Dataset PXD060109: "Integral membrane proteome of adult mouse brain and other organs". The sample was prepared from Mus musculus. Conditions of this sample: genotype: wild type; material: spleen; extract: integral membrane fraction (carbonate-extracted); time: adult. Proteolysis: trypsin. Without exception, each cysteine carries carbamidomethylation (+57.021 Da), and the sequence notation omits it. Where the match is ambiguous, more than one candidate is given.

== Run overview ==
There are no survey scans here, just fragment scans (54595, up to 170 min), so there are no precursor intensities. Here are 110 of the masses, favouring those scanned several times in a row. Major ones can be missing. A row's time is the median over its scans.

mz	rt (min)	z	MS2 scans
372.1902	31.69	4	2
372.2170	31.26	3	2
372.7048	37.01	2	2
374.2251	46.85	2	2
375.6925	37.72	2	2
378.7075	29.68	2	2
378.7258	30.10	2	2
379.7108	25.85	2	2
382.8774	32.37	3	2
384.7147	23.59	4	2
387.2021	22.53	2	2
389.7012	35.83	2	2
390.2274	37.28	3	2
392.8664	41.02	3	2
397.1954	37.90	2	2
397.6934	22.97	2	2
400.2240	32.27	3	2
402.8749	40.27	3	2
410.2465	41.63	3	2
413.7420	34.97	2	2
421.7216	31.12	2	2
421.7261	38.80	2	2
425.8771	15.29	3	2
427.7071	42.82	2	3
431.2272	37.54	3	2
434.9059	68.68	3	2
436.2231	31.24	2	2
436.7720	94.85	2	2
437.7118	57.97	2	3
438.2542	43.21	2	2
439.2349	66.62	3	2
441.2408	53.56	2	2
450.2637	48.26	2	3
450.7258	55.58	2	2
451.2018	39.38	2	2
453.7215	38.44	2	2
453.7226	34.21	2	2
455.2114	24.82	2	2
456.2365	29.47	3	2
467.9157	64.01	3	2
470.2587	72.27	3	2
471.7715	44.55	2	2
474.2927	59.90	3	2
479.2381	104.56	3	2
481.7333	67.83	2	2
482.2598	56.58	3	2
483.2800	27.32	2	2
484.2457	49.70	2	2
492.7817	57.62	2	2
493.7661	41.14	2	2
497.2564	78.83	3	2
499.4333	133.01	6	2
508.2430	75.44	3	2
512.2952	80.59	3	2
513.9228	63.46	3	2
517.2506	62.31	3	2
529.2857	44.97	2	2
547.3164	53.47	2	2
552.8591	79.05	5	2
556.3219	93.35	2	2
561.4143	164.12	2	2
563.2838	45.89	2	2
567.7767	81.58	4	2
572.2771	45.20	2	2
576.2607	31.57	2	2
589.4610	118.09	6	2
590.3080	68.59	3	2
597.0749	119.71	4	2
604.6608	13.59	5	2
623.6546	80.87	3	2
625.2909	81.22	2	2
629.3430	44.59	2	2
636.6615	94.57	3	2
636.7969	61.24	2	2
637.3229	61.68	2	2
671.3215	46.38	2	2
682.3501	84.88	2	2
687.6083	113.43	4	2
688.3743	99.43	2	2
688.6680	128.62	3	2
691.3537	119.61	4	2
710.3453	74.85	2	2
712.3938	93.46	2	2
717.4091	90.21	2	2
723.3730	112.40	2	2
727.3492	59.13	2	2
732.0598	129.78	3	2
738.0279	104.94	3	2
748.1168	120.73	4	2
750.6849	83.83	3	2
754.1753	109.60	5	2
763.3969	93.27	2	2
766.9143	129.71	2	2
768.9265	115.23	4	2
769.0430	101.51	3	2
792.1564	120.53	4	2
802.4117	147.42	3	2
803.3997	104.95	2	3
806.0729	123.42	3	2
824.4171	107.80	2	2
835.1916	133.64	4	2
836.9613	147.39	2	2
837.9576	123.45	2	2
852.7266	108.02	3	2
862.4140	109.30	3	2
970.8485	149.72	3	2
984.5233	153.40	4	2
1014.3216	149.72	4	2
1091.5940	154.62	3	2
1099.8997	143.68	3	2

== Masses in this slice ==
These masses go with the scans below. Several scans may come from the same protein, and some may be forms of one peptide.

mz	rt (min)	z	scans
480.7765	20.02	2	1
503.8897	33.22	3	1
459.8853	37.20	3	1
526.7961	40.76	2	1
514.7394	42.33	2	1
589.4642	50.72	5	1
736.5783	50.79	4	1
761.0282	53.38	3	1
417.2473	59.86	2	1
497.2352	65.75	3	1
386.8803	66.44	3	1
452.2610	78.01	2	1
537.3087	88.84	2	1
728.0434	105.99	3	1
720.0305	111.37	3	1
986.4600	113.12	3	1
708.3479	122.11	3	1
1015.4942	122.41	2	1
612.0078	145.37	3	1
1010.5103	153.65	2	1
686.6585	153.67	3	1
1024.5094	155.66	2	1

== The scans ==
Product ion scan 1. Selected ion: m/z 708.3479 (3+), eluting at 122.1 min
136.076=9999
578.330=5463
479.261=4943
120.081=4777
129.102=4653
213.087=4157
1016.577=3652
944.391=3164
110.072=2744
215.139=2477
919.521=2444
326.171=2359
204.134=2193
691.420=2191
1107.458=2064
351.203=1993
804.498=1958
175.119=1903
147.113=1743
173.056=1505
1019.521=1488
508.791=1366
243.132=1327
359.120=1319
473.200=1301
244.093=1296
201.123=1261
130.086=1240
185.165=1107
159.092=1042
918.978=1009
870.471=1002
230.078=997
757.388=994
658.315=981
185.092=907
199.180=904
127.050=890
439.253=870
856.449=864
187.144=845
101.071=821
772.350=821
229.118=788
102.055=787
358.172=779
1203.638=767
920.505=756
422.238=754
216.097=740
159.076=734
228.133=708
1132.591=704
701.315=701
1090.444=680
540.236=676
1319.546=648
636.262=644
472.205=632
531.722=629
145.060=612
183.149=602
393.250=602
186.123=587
Assignments:
y(1) 147.113
y(2) 204.134
y(3) 351.203
y(4) 422.238
y(5) 479.261
y(6) 578.330
y(7) 691.420
y(8) 804.498
y(9) 919.521
y(10) 1016.577
y(10)++ 508.791
b(2) 173.056
b(3) 244.093
b(4) 359.120
b(5) 472.205
b(9) 944.391
b(10) 1107.458
b(12) 1319.546
y(1)-H2O 129.102
y(1)-NH3 130.086
y(2)-H2O 186.123
b(10)-NH3 1090.444
a(2) 145.060
a(3) 216.097
internal PD-CO 185.092
internal DI-CO 201.123
internal PD 213.087
internal VGA 228.133
internal DI 229.118
internal ND 230.078
internal PDL 326.171
internal DKN 358.172
internal PDLL 439.253
internal DKND 473.200
imm(F) 120.081
imm(Y) 136.076
Sequence: GDADIDKNDYPDLLVGAFGK (confidence 99%)

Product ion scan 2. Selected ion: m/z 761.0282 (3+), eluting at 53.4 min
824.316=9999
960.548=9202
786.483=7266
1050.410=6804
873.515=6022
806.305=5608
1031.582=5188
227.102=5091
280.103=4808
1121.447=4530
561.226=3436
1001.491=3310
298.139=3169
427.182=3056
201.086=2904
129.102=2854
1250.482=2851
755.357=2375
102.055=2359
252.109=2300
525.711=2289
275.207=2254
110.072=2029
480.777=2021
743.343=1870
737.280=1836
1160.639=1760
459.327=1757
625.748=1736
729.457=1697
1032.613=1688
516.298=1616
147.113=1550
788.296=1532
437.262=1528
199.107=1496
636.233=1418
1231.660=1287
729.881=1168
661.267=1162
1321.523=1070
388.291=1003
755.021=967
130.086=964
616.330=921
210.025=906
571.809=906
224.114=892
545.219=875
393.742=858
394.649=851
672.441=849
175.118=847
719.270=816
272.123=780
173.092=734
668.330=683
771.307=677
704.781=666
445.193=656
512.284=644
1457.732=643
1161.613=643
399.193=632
Assignments:
y(1) 147.113
y(2) 275.207
y(3) 388.291
y(4) 459.327
y(7) 672.441
y(8) 729.457
y(9) 786.483
y(9)++ 393.742
y(10) 873.515
y(10)++ 437.262
y(11) 960.548
y(11)++ 480.777
y(12) 1031.582
y(12)++ 516.298
y(13) 1160.639
y(14) 1231.660
y(14)++ 616.330
y(22)++ 1001.491
b(2) 280.103
b(6) 636.233
b(7) 737.280
b(8) 824.316
b(10) 1050.410
b(10)++ 525.711
b(11) 1121.447
b(11)++ 561.226
b(12) 1250.482
b(12)++ 625.748
b(13) 1321.523
b(13)++ 661.267
b(14)++ 704.781
y(1)-H2O 129.102
y(1)-NH3 130.086
y(13)-H2O++ 571.809
b(7)-H2O 719.270
b(8)-H2O 806.305
a(2) 252.109
p-H2O+++ 755.021
p-NH3+++ 755.357
internal EA-CO 173.092
internal PE-CO 199.107
internal EA 201.086
internal PE 227.102
internal AEA 272.123
internal PEA 298.139
internal PEAE 427.182
internal PGSDTS 545.219
imm(E) 102.055
imm(H) 110.072
Sequence: [+27.9949]-NHPGSDTSPEAEASSGGGGVALKK (confidence 90%)

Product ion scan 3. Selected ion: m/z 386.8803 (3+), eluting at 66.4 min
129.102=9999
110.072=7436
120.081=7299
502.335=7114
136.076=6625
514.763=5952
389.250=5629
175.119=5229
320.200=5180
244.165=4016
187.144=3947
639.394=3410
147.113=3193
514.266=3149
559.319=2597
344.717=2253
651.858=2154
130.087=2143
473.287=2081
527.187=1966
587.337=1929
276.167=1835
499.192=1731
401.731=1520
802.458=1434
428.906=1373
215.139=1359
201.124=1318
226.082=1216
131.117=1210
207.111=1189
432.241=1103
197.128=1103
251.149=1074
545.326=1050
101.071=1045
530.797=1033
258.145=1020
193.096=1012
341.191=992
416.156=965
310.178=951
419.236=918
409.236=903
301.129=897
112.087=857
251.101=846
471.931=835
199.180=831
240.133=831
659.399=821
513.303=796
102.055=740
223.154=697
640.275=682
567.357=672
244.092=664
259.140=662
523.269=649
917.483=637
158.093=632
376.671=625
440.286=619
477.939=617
Assignments:
y(1) 175.119
y(2) 276.167
y(3) 389.250
y(4) 502.335
y(5) 639.394
y(5)++ 320.200
y(6) 802.458
y(6)++ 401.731
y(7) 917.483
y(8)++ 523.269
y(1)-NH3 158.093
y(2)-NH3 259.140
y(8)-H2O++ 514.266
y(8)-NH3++ 514.763
b(5)-NH3 640.275
internal LT-CO 187.144
internal LT-H2O 197.128
internal LT 215.139
internal HI-CO 223.154
internal QD 244.092
internal HI 251.149
internal YH 301.129
internal DYH 416.156
imm(Q) 101.071
imm(H) 110.072
imm(R-NH3) 112.087
imm(Y) 136.076
Sequence: IQDYHILTR (confidence 99%)

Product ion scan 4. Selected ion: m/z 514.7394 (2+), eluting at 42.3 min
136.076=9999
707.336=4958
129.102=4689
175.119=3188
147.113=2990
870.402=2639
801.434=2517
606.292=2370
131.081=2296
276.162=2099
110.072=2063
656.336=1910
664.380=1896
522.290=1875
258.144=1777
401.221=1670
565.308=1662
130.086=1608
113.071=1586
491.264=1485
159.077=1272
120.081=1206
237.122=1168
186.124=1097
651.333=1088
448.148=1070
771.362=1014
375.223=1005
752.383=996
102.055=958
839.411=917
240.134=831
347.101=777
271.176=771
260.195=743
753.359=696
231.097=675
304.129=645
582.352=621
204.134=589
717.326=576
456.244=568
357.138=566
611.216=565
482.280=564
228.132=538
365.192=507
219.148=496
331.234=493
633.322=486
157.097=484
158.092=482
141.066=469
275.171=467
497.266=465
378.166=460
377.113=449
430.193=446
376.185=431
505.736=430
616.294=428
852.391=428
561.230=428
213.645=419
Assignments:
y(1) 147.113
y(2) 260.195
y(3) 331.234
y(4) 491.264
y(5) 606.292
y(6) 707.336
y(7) 870.402
b(2) 159.077
y(1)-H2O 129.102
y(1)-NH3 130.086
y(7)-H2O 852.391
b(2)-H2O 141.066
b(3)-H2O 304.129
a(2) 131.081
p-H2O++ 505.736
internal DCA 347.101
internal TDC 377.113
internal TDCA 448.148
imm(Y) 136.076
Sequence: GTYTDCAIK (confidence 99%)
Likely also present: VGKEDSSSTEFVEK [z=3] - b(2) 157.097, y(3) 375.223, y(4) 522.290, b(6) 616.294, y(5) 651.333, y(6) 752.383, y(7) 839.411

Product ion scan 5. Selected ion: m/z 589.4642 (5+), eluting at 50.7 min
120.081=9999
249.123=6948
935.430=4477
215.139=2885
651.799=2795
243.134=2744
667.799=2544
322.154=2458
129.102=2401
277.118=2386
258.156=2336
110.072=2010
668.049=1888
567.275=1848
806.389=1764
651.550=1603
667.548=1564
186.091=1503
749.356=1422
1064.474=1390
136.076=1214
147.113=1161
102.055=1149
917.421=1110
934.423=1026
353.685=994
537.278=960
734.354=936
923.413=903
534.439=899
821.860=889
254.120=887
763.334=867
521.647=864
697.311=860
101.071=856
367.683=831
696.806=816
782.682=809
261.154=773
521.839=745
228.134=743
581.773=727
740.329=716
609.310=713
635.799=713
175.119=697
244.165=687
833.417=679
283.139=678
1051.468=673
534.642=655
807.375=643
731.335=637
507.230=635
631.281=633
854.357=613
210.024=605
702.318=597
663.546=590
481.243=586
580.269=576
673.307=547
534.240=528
Assignments:
y(1) 175.119
y(2) 322.154
y(5) 673.307
y(17)+++ 697.311
y(23)^5 534.240
b(2) 277.118
b(16)+++ 580.269
y(2)-CH4SO 258.156
y(5)-CH4SO 609.310
a(2) 249.123
internal AGV 228.134
internal PGQ 283.139
internal PGQSH 507.230
imm(Q) 101.071
imm(E) 102.055
imm(H) 110.072
imm(F) 120.081
imm(Y) 136.076
y(23)^5 isotope 534.439
y(23)^5 2nd isotope 534.642
Sequence: FEPGQSHAGVVQYSHNQM[+15.9949]QEHVDM[+15.9949]R (confidence 90%)

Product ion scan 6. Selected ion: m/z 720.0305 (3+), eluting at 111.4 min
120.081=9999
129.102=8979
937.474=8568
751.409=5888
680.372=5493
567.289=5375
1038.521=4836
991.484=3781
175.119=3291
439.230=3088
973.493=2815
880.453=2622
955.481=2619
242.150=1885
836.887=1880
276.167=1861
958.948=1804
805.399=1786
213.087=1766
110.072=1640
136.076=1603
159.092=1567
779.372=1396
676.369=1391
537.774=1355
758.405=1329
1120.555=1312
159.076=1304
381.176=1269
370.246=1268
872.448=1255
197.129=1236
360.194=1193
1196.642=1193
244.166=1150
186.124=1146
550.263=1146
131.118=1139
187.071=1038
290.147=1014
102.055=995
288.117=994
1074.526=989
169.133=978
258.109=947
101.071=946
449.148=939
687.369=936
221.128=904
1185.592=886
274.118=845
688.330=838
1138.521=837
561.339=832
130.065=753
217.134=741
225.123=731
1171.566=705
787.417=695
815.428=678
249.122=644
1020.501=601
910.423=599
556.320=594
Assignments:
y(1) 175.119
y(2) 276.167
y(3) 439.230
y(4) 567.289
y(5) 680.372
y(6) 751.409
y(7) 880.453
y(8) 937.474
y(9) 1038.521
y(10) 1185.592
y(17)++ 958.948
b(3) 370.246
b(4) 556.320
b(5) 687.369
b(6) 758.405
b(7) 815.428
b(8) 872.448
b(9) 973.493
b(10) 1120.555
y(4)-NH3 550.263
b(9)-H2O 955.481
internal GT 159.076
internal GE 187.071
internal TF-CO 221.128
internal LQ 242.150
internal TF 249.122
internal GEA 258.109
internal TGE 288.117
imm(Q) 101.071
imm(E) 102.055
imm(F) 120.081
imm(Y) 136.076
imm(W) 159.092
Sequence: KLQWMAGGTFTGEALQYTR (confidence 99%)

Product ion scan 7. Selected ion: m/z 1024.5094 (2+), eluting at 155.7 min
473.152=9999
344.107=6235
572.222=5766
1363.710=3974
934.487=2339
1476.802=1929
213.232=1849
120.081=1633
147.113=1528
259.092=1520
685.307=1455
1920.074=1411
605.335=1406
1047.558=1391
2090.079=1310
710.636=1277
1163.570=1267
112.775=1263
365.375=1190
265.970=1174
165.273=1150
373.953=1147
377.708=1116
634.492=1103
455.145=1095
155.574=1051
Assignments:
y(1) 147.113
y(5) 605.335
y(8) 934.487
y(9) 1047.558
y(12) 1363.710
y(13) 1476.802
b(3) 344.107
b(4) 473.152
b(5) 572.222
b(6) 685.307
b(4)-H2O 455.145
internal EE 259.092
Sequence: [+27.9949]-DAEEVISQTIDTIVDMIK (confidence 40%); other (confidence 60%)

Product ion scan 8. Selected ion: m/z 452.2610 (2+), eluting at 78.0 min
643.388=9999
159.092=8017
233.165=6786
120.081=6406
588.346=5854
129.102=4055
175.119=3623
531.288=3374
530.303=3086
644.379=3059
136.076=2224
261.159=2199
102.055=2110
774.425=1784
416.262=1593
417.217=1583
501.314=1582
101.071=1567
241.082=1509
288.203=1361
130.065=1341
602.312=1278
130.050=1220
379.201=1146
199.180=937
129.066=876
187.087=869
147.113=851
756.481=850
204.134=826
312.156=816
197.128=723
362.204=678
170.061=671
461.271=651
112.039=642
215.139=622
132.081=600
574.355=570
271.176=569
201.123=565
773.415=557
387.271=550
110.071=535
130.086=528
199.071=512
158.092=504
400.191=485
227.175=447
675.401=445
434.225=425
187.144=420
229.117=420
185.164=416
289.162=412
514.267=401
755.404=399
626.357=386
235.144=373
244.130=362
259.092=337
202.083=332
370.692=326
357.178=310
Assignments:
y(1) 147.113
y(3) 362.204
y(4) 461.271
y(5) 574.355
y(6) 675.401
b(2) 229.117
y(1)-H2O 129.102
y(1)-NH3 130.086
b(3)-H2O 312.156
a(2) 201.123
imm(Q) 101.071
Sequence: [+27.9949]-SLTLVSQK (confidence 30%); S[+27.9949]LTLVSQK (confidence 5%); other (confidence 65%)

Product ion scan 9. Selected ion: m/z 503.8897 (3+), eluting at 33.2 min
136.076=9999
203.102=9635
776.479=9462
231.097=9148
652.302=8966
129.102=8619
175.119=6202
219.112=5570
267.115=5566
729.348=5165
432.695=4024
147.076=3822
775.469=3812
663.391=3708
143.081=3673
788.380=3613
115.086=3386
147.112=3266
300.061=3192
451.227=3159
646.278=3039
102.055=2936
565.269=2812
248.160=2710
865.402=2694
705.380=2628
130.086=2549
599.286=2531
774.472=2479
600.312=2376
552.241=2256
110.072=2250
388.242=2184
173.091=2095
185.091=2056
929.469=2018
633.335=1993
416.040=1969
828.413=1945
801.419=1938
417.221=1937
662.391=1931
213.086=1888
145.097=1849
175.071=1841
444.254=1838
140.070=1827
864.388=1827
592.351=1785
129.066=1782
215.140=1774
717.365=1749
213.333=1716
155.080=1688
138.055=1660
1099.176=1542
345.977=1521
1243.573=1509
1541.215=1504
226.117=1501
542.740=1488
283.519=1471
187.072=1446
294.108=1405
Assignments:
y(1) 175.119
y(3) 451.227
y(3)++ 226.117
y(4) 565.269
y(5) 652.302
y(7) 864.388
y(7)++ 432.695
b(2) 175.071
b(6) 646.278
a(2) 147.076
imm(E) 102.055
Sequence: SSNKDNPDSNFER (confidence 99%)

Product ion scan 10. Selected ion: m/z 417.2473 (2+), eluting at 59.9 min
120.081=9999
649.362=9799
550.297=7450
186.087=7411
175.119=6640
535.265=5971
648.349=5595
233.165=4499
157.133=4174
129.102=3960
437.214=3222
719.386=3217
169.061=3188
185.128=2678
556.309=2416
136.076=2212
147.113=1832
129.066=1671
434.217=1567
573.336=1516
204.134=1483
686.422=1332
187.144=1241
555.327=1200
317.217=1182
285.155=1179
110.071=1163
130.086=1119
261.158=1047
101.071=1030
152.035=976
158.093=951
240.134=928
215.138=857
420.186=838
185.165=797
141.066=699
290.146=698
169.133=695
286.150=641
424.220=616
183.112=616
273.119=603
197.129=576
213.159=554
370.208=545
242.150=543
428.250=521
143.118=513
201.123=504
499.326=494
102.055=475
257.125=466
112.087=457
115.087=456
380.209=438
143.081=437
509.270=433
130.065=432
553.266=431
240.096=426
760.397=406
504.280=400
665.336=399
Assignments:
y(1) 147.113
y(2) 204.134
y(3) 317.217
y(5) 573.336
y(6) 686.422
b(2) 261.158
y(1)-H2O 129.102
y(1)-NH3 130.086
y(4)-NH3 428.250
y(5)-NH3 556.309
a(2) 233.165
internal LQQ 370.208
imm(Q) 101.071
imm(F) 120.081
Sequence: FLQQLGK (confidence 98%)
Likely also present: LAITMQR [z=2] - y(1) 175.119, b(2) 185.128, y(3) 434.217, y(4) 535.265, y(5) 648.349, y(6) 719.386

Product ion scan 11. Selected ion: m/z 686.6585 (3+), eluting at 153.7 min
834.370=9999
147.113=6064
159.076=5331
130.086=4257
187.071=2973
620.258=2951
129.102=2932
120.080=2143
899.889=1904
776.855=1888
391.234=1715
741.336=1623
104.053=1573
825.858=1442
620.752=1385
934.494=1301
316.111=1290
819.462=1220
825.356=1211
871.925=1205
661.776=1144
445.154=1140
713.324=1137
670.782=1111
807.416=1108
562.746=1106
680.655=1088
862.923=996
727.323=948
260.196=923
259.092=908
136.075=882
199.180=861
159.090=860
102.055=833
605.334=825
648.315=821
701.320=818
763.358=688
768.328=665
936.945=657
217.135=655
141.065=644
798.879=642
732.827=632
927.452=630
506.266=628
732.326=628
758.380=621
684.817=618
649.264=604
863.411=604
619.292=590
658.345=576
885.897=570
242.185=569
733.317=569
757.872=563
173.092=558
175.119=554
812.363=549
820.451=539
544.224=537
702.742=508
Assignments:
y(1) 147.113
y(2) 260.196
y(3) 391.234
y(4) 506.266
y(5) 605.334
y(7) 819.462
y(13)++ 757.872
y(14)++ 807.416
y(15)++ 871.925
y(17)+++ 648.315
b(2) 187.071
b(3) 316.111
b(4) 445.154
b(5) 544.224
y(1)-H2O 129.102
y(1)-NH3 130.086
y(2)-H2O 242.185
y(15)-H2O++ 862.923
y(15)-NH3++ 863.411
y(16)-H2O++ 927.452
a(2) 159.076
p-H2O+++ 680.655
imm(E) 102.055
imm(M) 104.053
y(13)++ isotope 758.380
Sequence: DAEEVISQTIDTIVDMIK and a calcium ion in place of two protons (+37.947 Da), position not fixed by the fragments (confidence 90%)

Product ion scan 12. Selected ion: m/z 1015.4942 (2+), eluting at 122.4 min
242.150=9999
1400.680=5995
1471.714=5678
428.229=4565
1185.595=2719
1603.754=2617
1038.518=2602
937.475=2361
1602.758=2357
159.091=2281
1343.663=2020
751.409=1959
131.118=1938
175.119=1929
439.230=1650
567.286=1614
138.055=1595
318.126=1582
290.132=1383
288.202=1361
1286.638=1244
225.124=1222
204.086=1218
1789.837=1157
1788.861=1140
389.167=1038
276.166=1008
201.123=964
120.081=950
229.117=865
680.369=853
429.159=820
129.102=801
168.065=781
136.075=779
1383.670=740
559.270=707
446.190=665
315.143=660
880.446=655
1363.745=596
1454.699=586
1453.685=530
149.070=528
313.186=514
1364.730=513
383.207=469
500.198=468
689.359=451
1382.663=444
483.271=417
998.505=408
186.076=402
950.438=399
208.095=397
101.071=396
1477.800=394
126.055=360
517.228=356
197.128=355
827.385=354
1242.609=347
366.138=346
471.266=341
Against scan 6, the neutral mass is about 128.10 Da lighter. The peaks in common include scan 6's y(3), y(4), y(5), y(6), y(7), y(8), y(9) and y(10). Moved by the same mass: that scan's b(3) to 242.150 (b(2) here), b(4) to 428.229 (b(3) here), b(5) to 559.270 (b(4) here).
Assignments:
y(1) 175.119
y(2) 276.166
y(3) 439.230
y(4) 567.286
y(5) 680.369
y(6) 751.409
y(7) 880.446
y(8) 937.475
y(9) 1038.518
y(10) 1185.595
y(11) 1286.638
y(12) 1343.663
y(13) 1400.680
y(14) 1471.714
y(15) 1602.758
b(2) 242.150
b(3) 428.229
b(4) 559.270
y(13)-H2O 1382.663
y(14)-NH3 1454.699
y(17)-NH3++ 950.438
b(2)-NH3 225.124
b(8)-H2O 827.385
internal WM-CO 290.132
internal ALQ 313.186
internal QW 315.143
internal WM 318.126
internal WMA 389.167
imm(Q) 101.071
imm(F) 120.081
imm(Y) 136.075
imm(W) 159.091
y(13)-H2O isotope 1383.670
y(15) isotope 1603.754
Sequence: LQWMAGGTFTGEALQYTR (confidence 99%)

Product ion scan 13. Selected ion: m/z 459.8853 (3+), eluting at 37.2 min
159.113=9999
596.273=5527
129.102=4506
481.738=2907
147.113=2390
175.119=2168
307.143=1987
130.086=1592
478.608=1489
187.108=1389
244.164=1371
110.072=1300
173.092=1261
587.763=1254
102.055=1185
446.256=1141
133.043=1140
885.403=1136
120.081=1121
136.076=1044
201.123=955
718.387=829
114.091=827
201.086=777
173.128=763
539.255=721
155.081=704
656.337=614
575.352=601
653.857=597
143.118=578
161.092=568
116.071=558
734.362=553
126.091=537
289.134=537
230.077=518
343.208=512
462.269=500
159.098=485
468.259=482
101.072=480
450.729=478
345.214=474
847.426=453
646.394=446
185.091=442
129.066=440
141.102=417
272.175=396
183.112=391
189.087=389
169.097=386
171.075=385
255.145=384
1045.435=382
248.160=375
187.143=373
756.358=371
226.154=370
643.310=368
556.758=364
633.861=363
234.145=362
Assignments:
y(1) 147.113
y(2) 307.143
y(7)++ 481.738
y(8)++ 539.255
y(9)++ 596.273
b(2) 187.108
y(1)-H2O 129.102
y(1)-NH3 130.086
y(2)-H2O 289.134
y(9)-NH3++ 587.763
b(2)-H2O 169.097
a(2) 159.113
internal ND 230.077
imm(Q) 101.072
imm(E) 102.055
imm(C(cam)) 133.043
Sequence: SVNDLRQEECK (confidence 99%)

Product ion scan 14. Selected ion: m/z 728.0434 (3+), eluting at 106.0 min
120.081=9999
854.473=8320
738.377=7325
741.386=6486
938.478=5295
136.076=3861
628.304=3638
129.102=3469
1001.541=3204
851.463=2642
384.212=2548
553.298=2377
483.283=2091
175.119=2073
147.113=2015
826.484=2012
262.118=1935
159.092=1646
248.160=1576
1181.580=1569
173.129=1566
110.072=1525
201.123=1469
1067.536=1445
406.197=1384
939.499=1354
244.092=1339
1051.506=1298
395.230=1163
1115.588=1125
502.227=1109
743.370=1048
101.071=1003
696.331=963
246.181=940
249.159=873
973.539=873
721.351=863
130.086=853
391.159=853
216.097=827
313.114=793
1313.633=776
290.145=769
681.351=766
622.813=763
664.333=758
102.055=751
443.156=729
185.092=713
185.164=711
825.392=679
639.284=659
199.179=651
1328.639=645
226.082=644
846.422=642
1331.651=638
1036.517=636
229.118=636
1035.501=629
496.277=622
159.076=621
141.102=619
Assignments:
y(1) 147.113
y(2) 248.160
y(3) 395.230
y(4) 496.277
y(5) 553.298
y(6) 681.351
y(7) 738.377
y(8) 851.463
y(10) 1067.536
y(11) 1181.580
y(12) 1328.639
b(5) 628.304
b(6) 741.386
b(7) 854.473
b(8) 1001.541
b(9) 1115.588
b(10)++ 622.813
b(11) 1331.651
y(1)-H2O 129.102
y(1)-NH3 130.086
y(6)-NH3 664.333
y(7)-NH3 721.351
b(11)-H2O 1313.633
a(8) 973.539
internal GT 159.076
internal SL-CO 173.129
internal SL 201.123
internal NE-CO 216.097
internal NE-H2O 226.082
internal DL 229.118
internal NE 244.092
internal FN 262.118
internal FNE 391.159
imm(Q) 101.071
imm(E) 102.055
imm(F) 120.081
Sequence: IRNEDLIFNESLGQGTFTK (confidence 99%)

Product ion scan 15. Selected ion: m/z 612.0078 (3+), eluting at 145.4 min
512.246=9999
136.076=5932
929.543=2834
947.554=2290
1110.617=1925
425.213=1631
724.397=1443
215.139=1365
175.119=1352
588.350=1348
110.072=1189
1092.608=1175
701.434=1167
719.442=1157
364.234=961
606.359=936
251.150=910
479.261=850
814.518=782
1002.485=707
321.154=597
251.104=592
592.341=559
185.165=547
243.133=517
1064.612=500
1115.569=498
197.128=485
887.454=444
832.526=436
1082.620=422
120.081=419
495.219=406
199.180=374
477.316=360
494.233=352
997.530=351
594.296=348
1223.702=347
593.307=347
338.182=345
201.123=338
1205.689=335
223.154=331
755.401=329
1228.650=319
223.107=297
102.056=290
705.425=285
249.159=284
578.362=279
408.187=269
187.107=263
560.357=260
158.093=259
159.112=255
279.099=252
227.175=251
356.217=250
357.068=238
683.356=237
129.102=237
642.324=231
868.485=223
Assignments:
y(1) 175.119
y(2) 338.182
y(3) 425.213
y(4) 512.246
y(6) 724.397
y(7) 887.454
y(8) 1002.485
y(9) 1115.569
y(10) 1228.650
y(11)++ 683.356
b(2) 243.133
b(3) 356.217
b(5) 606.359
b(6) 719.442
b(7) 832.526
b(8) 947.554
b(9) 1110.617
b(10) 1223.702
y(1)-NH3 158.093
y(2)-NH3 321.154
y(3)-NH3 408.187
y(4)-H2O 494.233
y(4)-NH3 495.219
y(5)-H2O 593.307
b(5)-H2O 588.350
b(6)-H2O 701.434
b(7)-H2O 814.518
b(8)-H2O 929.543
b(9)-H2O 1092.608
b(10)-H2O 1205.689
a(1) 102.056
a(2) 215.139
a(5) 578.362
a(9) 1082.620
internal VS-CO 159.112
internal VS 187.107
internal LL-CO 199.180
internal SY-CO 223.107
internal LH-CO 223.154
internal LL 227.175
internal SY 251.104
internal LH 251.150
internal DY 279.099
internal LLH 364.234
internal LLLH 477.316
internal HLID 479.261
imm(H) 110.072
imm(Y) 136.076
Sequence: ELLLHLIDYLVSSYR (confidence 99%)

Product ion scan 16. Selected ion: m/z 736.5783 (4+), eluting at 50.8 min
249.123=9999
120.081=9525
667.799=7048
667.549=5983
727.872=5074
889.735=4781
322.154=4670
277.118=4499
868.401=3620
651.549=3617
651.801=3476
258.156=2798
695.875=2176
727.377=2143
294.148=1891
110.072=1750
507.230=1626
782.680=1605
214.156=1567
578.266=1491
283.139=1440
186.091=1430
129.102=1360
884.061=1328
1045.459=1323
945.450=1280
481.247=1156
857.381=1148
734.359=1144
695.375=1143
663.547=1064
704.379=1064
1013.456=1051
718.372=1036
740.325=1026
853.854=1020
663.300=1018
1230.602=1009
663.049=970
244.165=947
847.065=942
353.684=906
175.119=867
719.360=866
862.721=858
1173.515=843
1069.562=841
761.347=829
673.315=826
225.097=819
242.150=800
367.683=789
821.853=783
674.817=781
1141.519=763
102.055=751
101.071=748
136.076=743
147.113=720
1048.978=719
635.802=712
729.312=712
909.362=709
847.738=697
Same neutral mass as scan 5, in a different charge state and at about the same time. The peaks in common include scan 5's b(2), y(1), y(2) and y(5).
Assignments:
y(1) 175.119
y(2) 322.154
y(5) 673.315
y(13)++ 853.854
y(17)++ 1045.459
y(22)+++ 857.381
y(23)+++ 889.735
y(23)++++ 667.549
b(2) 277.118
y(2)-CH4SO 258.156
y(13)-CH4SO++ 821.853
y(14)-NH3++ 909.362
a(2) 249.123
internal PGQ 283.139
internal PGQSH 507.230
internal PGQSHA 578.266
imm(Q) 101.071
imm(E) 102.055
imm(H) 110.072
imm(F) 120.081
imm(Y) 136.076
y(23)++++ isotope 667.799
Sequence: FEPGQSHAGVVQYSHNQM[+15.9949]QEHVDM[+15.9949]R (confidence 90%)

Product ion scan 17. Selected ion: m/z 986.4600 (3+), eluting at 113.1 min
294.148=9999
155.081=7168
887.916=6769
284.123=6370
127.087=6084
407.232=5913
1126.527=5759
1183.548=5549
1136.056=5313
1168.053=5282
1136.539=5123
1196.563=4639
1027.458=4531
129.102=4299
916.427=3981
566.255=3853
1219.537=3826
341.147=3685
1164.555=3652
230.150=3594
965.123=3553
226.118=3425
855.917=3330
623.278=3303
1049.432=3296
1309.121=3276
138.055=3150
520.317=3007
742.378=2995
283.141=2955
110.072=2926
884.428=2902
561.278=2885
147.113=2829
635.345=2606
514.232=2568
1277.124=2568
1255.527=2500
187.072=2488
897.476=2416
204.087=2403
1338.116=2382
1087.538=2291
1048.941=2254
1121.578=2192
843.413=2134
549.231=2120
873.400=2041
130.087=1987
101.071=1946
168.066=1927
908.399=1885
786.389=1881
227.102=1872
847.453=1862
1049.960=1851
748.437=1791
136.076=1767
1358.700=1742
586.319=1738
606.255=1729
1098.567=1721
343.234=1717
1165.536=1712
Assignments:
y(1) 147.113
y(2) 294.148
y(3) 407.232
y(4) 520.317
y(5) 635.345
y(6) 748.437
y(15)++ 887.916
y(16)++ 916.427
y(21)++ 1168.053
y(22)++ 1196.563
y(24)++ 1309.121
b(2) 155.081
b(3) 284.123
b(4) 341.147
b(6) 566.255
b(7) 623.278
b(11) 1027.458
b(11)++ 514.232
b(12) 1126.527
b(13) 1183.548
b(21)++ 1048.941
b(24)++ 1219.537
y(1)-H2O 129.102
y(1)-NH3 130.087
y(2)-CH4SO 230.150
y(3)-CH4SO 343.234
y(15)-CH4SO++ 855.917
y(16)-CH4SO++ 884.428
y(21)-CH4SO++ 1136.056
y(22)-CH4SO++ 1164.555
y(24)-CH4SO++ 1277.124
b(6)-NH3 549.231
b(7)-NH3 606.255
b(13)-H2O 1165.536
a(2) 127.087
p-CH4SO+++ 965.123
internal EG 187.072
internal PQ 226.118
internal PE 227.102
internal GPQ 283.141
internal PP[+15.9949]GHVG 561.278
imm(Q) 101.071
imm(H) 110.072
Sequence: GPEGPQGPP[+15.9949]GHVGPP[+15.9949]GP[+15.9949]DECEILDIIM[+15.9949]K (confidence 35%); GPEGPQGPP[+15.9949]GHVGP[+15.9949]P[+15.9949]GPDECEILDIIM[+15.9949]K (confidence 35%); other (confidence 30%)

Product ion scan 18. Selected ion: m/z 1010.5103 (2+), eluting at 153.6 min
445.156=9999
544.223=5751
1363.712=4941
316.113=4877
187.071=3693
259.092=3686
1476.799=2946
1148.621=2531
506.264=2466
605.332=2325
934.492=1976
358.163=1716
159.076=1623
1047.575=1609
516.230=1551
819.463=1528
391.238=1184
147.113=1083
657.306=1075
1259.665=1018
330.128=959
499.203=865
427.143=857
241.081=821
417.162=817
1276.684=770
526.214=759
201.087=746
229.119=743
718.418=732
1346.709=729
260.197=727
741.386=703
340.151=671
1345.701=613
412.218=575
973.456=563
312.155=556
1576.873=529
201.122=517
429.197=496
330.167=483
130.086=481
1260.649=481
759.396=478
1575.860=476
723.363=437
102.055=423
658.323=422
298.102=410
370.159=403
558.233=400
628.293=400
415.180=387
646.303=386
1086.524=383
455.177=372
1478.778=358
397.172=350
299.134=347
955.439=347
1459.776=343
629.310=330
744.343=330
Relative to scan 11, the neutral mass is about 37.95 Da lighter. Shared peaks include that scan's b(4), b(5), y(1), y(2), y(3), y(4), y(5) and y(7).
Assignments:
y(1) 147.113
y(2) 260.197
y(3) 391.238
y(4) 506.264
y(5) 605.332
y(6) 718.418
y(7) 819.463
y(8) 934.492
y(9) 1047.575
y(10) 1148.621
y(11) 1276.684
y(12) 1363.712
y(13) 1476.799
y(14) 1575.860
b(2) 187.071
b(3) 316.113
b(4) 445.156
b(5) 544.223
b(6) 657.306
b(7) 744.343
b(10) 1086.524
y(1)-NH3 130.086
y(11)-NH3 1259.665
y(12)-H2O 1345.701
y(13)-NH3 1459.776
b(3)-H2O 298.102
b(4)-H2O 427.143
b(5)-H2O 526.214
b(9)-H2O 955.439
a(2) 159.076
a(4) 417.162
a(5) 516.230
a(6) 629.310
internal AE 201.087
internal IS 201.122
internal EV 229.119
internal EE-H2O 241.081
internal EE 259.092
internal TID-H2O 312.155
internal AEE 330.128
internal TID 330.167
internal EEV-H2O 340.151
internal EEV 358.163
internal AEEV 429.197
imm(E) 102.055
y(12)-H2O isotope 1346.709
y(14) isotope 1576.873
Sequence: DAEEVISQTIDTIVDMIK (confidence 99%)

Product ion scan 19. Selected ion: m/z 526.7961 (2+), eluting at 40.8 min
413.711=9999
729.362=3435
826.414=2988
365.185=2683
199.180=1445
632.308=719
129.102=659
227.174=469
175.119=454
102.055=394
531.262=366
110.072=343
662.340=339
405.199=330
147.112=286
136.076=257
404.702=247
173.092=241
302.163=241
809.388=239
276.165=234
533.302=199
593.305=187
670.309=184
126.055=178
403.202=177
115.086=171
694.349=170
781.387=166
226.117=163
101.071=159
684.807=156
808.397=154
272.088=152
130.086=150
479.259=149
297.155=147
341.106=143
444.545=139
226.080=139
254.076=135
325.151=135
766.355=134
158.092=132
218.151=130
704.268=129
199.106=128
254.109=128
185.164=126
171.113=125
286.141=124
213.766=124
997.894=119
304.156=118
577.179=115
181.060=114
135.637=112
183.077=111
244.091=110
Assignments:
y(1) 175.119
y(3) 403.202
y(4) 531.262
y(5) 632.308
y(6) 729.362
y(6)++ 365.185
y(7) 826.414
y(7)++ 413.711
b(2) 227.174
y(1)-NH3 158.092
y(7)-H2O 808.397
y(7)-NH3 809.388
y(7)-H2O++ 404.702
y(7)-NH3++ 405.199
a(2) 199.180
internal PT-CO 171.113
internal PT 199.106
imm(Q) 101.071
Sequence: LLPPTQNNR (confidence 99%)

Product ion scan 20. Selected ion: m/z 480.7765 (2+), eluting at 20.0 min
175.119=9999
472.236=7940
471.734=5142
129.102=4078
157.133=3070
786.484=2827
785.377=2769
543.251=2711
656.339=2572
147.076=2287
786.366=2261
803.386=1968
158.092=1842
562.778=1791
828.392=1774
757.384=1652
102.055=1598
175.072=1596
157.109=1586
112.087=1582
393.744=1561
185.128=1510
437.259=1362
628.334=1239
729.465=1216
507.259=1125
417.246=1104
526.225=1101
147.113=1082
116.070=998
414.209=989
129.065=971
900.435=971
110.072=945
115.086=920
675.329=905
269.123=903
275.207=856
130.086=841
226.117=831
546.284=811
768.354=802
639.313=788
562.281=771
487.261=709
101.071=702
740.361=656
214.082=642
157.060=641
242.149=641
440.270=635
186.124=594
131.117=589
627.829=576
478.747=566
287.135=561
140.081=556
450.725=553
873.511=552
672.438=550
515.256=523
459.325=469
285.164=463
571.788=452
Against scan 2, this peptide measures about 1320.52 Da lighter. Recurring here: scan 2's y(2), y(4), y(7), y(8), y(9), y(9)++, y(10) and y(10)++.
Assignments:
y(1) 147.113
y(2) 275.207
y(4) 459.325
y(7) 672.438
y(8) 729.465
y(9) 786.484
y(9)++ 393.744
y(10) 873.511
y(10)++ 437.259
b(2) 175.072
y(1)-H2O 129.102
y(1)-NH3 130.086
b(2)-H2O 157.060
b(3)-H2O 214.082
a(2) 147.076
Sequence: SSGGGGVALKK (confidence 99%)

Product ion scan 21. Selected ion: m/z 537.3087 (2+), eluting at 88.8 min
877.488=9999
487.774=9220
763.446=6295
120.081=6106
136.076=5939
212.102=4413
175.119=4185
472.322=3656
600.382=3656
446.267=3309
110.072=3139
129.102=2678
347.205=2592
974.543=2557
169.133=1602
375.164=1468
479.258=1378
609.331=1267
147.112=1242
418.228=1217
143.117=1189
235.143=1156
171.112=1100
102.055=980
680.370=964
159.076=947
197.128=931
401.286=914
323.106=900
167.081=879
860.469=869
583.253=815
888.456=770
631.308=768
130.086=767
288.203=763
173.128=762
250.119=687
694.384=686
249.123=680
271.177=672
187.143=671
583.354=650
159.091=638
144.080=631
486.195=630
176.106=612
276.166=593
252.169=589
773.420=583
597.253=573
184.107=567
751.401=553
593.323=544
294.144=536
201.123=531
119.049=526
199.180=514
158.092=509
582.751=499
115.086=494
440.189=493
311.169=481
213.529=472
Assignments:
y(1) 175.119
y(2) 288.203
y(3) 401.286
y(4) 472.322
y(5) 600.382
y(6) 763.446
y(7) 877.488
y(8) 974.543
y(8)++ 487.774
b(2) 197.128
b(3) 311.169
y(1)-NH3 158.092
y(2)-NH3 271.177
y(5)-NH3 583.354
y(7)-NH3 860.469
y(8)-NH3++ 479.258
b(3)-NH3 294.144
a(2) 169.133
internal PN-CO 184.107
internal PN 212.102
internal PNY 375.164
imm(Y) 136.076
Sequence: VPNYQALLR (confidence 99%)

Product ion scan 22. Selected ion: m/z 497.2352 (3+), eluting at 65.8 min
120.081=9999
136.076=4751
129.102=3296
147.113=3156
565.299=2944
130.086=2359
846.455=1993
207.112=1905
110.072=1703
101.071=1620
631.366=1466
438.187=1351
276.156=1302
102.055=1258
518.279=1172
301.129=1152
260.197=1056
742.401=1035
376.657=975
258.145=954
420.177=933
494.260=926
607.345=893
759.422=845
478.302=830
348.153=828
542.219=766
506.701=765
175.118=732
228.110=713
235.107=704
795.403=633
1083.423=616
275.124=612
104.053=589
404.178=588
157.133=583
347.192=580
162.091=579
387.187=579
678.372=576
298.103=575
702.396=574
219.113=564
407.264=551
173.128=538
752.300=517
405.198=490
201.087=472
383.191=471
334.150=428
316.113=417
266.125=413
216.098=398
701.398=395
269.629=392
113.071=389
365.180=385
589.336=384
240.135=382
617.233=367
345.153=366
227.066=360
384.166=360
Assignments:
y(1) 147.113
y(2) 260.197
y(3) 407.264
y(4) 478.302
y(5) 607.345
y(7) 795.403
b(2) 301.129
b(3) 438.187
b(5)++ 348.153
b(6) 752.300
b(6)++ 376.657
b(8)++ 506.701
b(9) 1083.423
b(9)++ 542.219
y(1)-H2O 129.102
y(1)-NH3 130.086
y(5)-H2O 589.336
b(3)-H2O 420.177
internal EA 201.087
internal AF 219.113
internal HQ 266.125
internal HH 275.124
imm(Q) 101.071
imm(E) 102.055
imm(M) 104.053
imm(H) 110.072
imm(F) 120.081
imm(Y) 136.076
Sequence: YHHQEGMEAFLK (confidence 99%)
Likely also present: EDAIAFAEK [z=2] - y(2) 276.156, b(3) 316.113, y(3) 347.192, y(4) 494.260, y(5) 565.299

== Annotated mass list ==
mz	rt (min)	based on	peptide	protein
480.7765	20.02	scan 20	SSGGGGVALKK	Slc7a8
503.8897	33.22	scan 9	SSNKDNPDSNFER	Itga8
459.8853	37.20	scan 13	SVNDLRQEECK	Galnt7
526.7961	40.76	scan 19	LLPPTQNNR	Col6a1
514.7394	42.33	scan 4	GTYTDCAIK	Col6a1
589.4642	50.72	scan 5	FEPGQSHAGVVQYSHNQM[+15.9949]QEHVDM[+15.9949]R	Col6a1
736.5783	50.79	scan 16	FEPGQSHAGVVQYSHNQM[+15.9949]QEHVDM[+15.9949]R	Col6a1
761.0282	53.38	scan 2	[+27.9949]-NHPGSDTSPEAEASSGGGGVALKK	Slc7a8
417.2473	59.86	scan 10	FLQQLGK	Jak2
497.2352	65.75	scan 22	YHHQEGMEAFLK	Cpm
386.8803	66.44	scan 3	IQDYHILTR	Jak2
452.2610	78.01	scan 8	[+27.9949]-SLTLVSQK (only a guess)	Slc7a8, if the peptide is right
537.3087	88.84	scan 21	VPNYQALLR	Col6a1
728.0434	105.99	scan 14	IRNEDLIFNESLGQGTFTK	Jak2
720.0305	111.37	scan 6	KLQWMAGGTFTGEALQYTR	Col6a1
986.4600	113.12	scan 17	GPEGPQGPP[+15.9949]GHVGPP[+15.9949]GP[+15.9949]DECEILDIIM[+15.9949]K (only a guess)	Col6a1, if the peptide is right
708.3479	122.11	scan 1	GDADIDKNDYPDLLVGAFGK	Itga8
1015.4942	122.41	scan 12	LQWMAGGTFTGEALQYTR	Col6a1
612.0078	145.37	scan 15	ELLLHLIDYLVSSYR	Cpm
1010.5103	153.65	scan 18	DAEEVISQTIDTIVDMIK	Col6a1
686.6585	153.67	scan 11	DAEEVISQTIDTIVDMIK + a calcium ion in place of two protons (+37.947 Da) (site open)	Col6a1
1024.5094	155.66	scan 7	[+27.9949]-DAEEVISQTIDTIVDMIK (only a guess)	Col6a1, if the peptide is right

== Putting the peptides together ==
- Scans 1 and 9: 2 peptides of Integrin alpha-8 (Itga8, A2ARA8). These scans cover residues 455-474 and 763-775 of its 1062 residues.
- Scans 2 and 20: 2 peptides of Large neutral amino acids transporter small subunit 2 (Slc7a8, Q9QXW9). These scans cover residues 14-37 of its 531 residues. Scan 8 may belong here too.
- Scans 3, 10 and 14: 3 peptides of Tyrosine-protein kinase JAK2 (Jak2, Q62120). These scans cover residues 218-226, 540-558 and 851-857 of its 1132 residues.
- Scans 4, 5, 6, 11, 12, 16, 18, 19 and 21: 7 peptides of Collagen alpha-1(VI) chain (Col6a1, Q04857). These scans cover residues 125-133, 222-239, 652-676, 692-710, 713-721 and 1003-1011 of its 1025 residues. Scans 7 and 17 may belong here too.
- Scans 15 and 22: 2 peptides of Carboxypeptidase M (Cpm, Q80V42). These scans cover residues 22-33 and 91-105 of its 443 residues.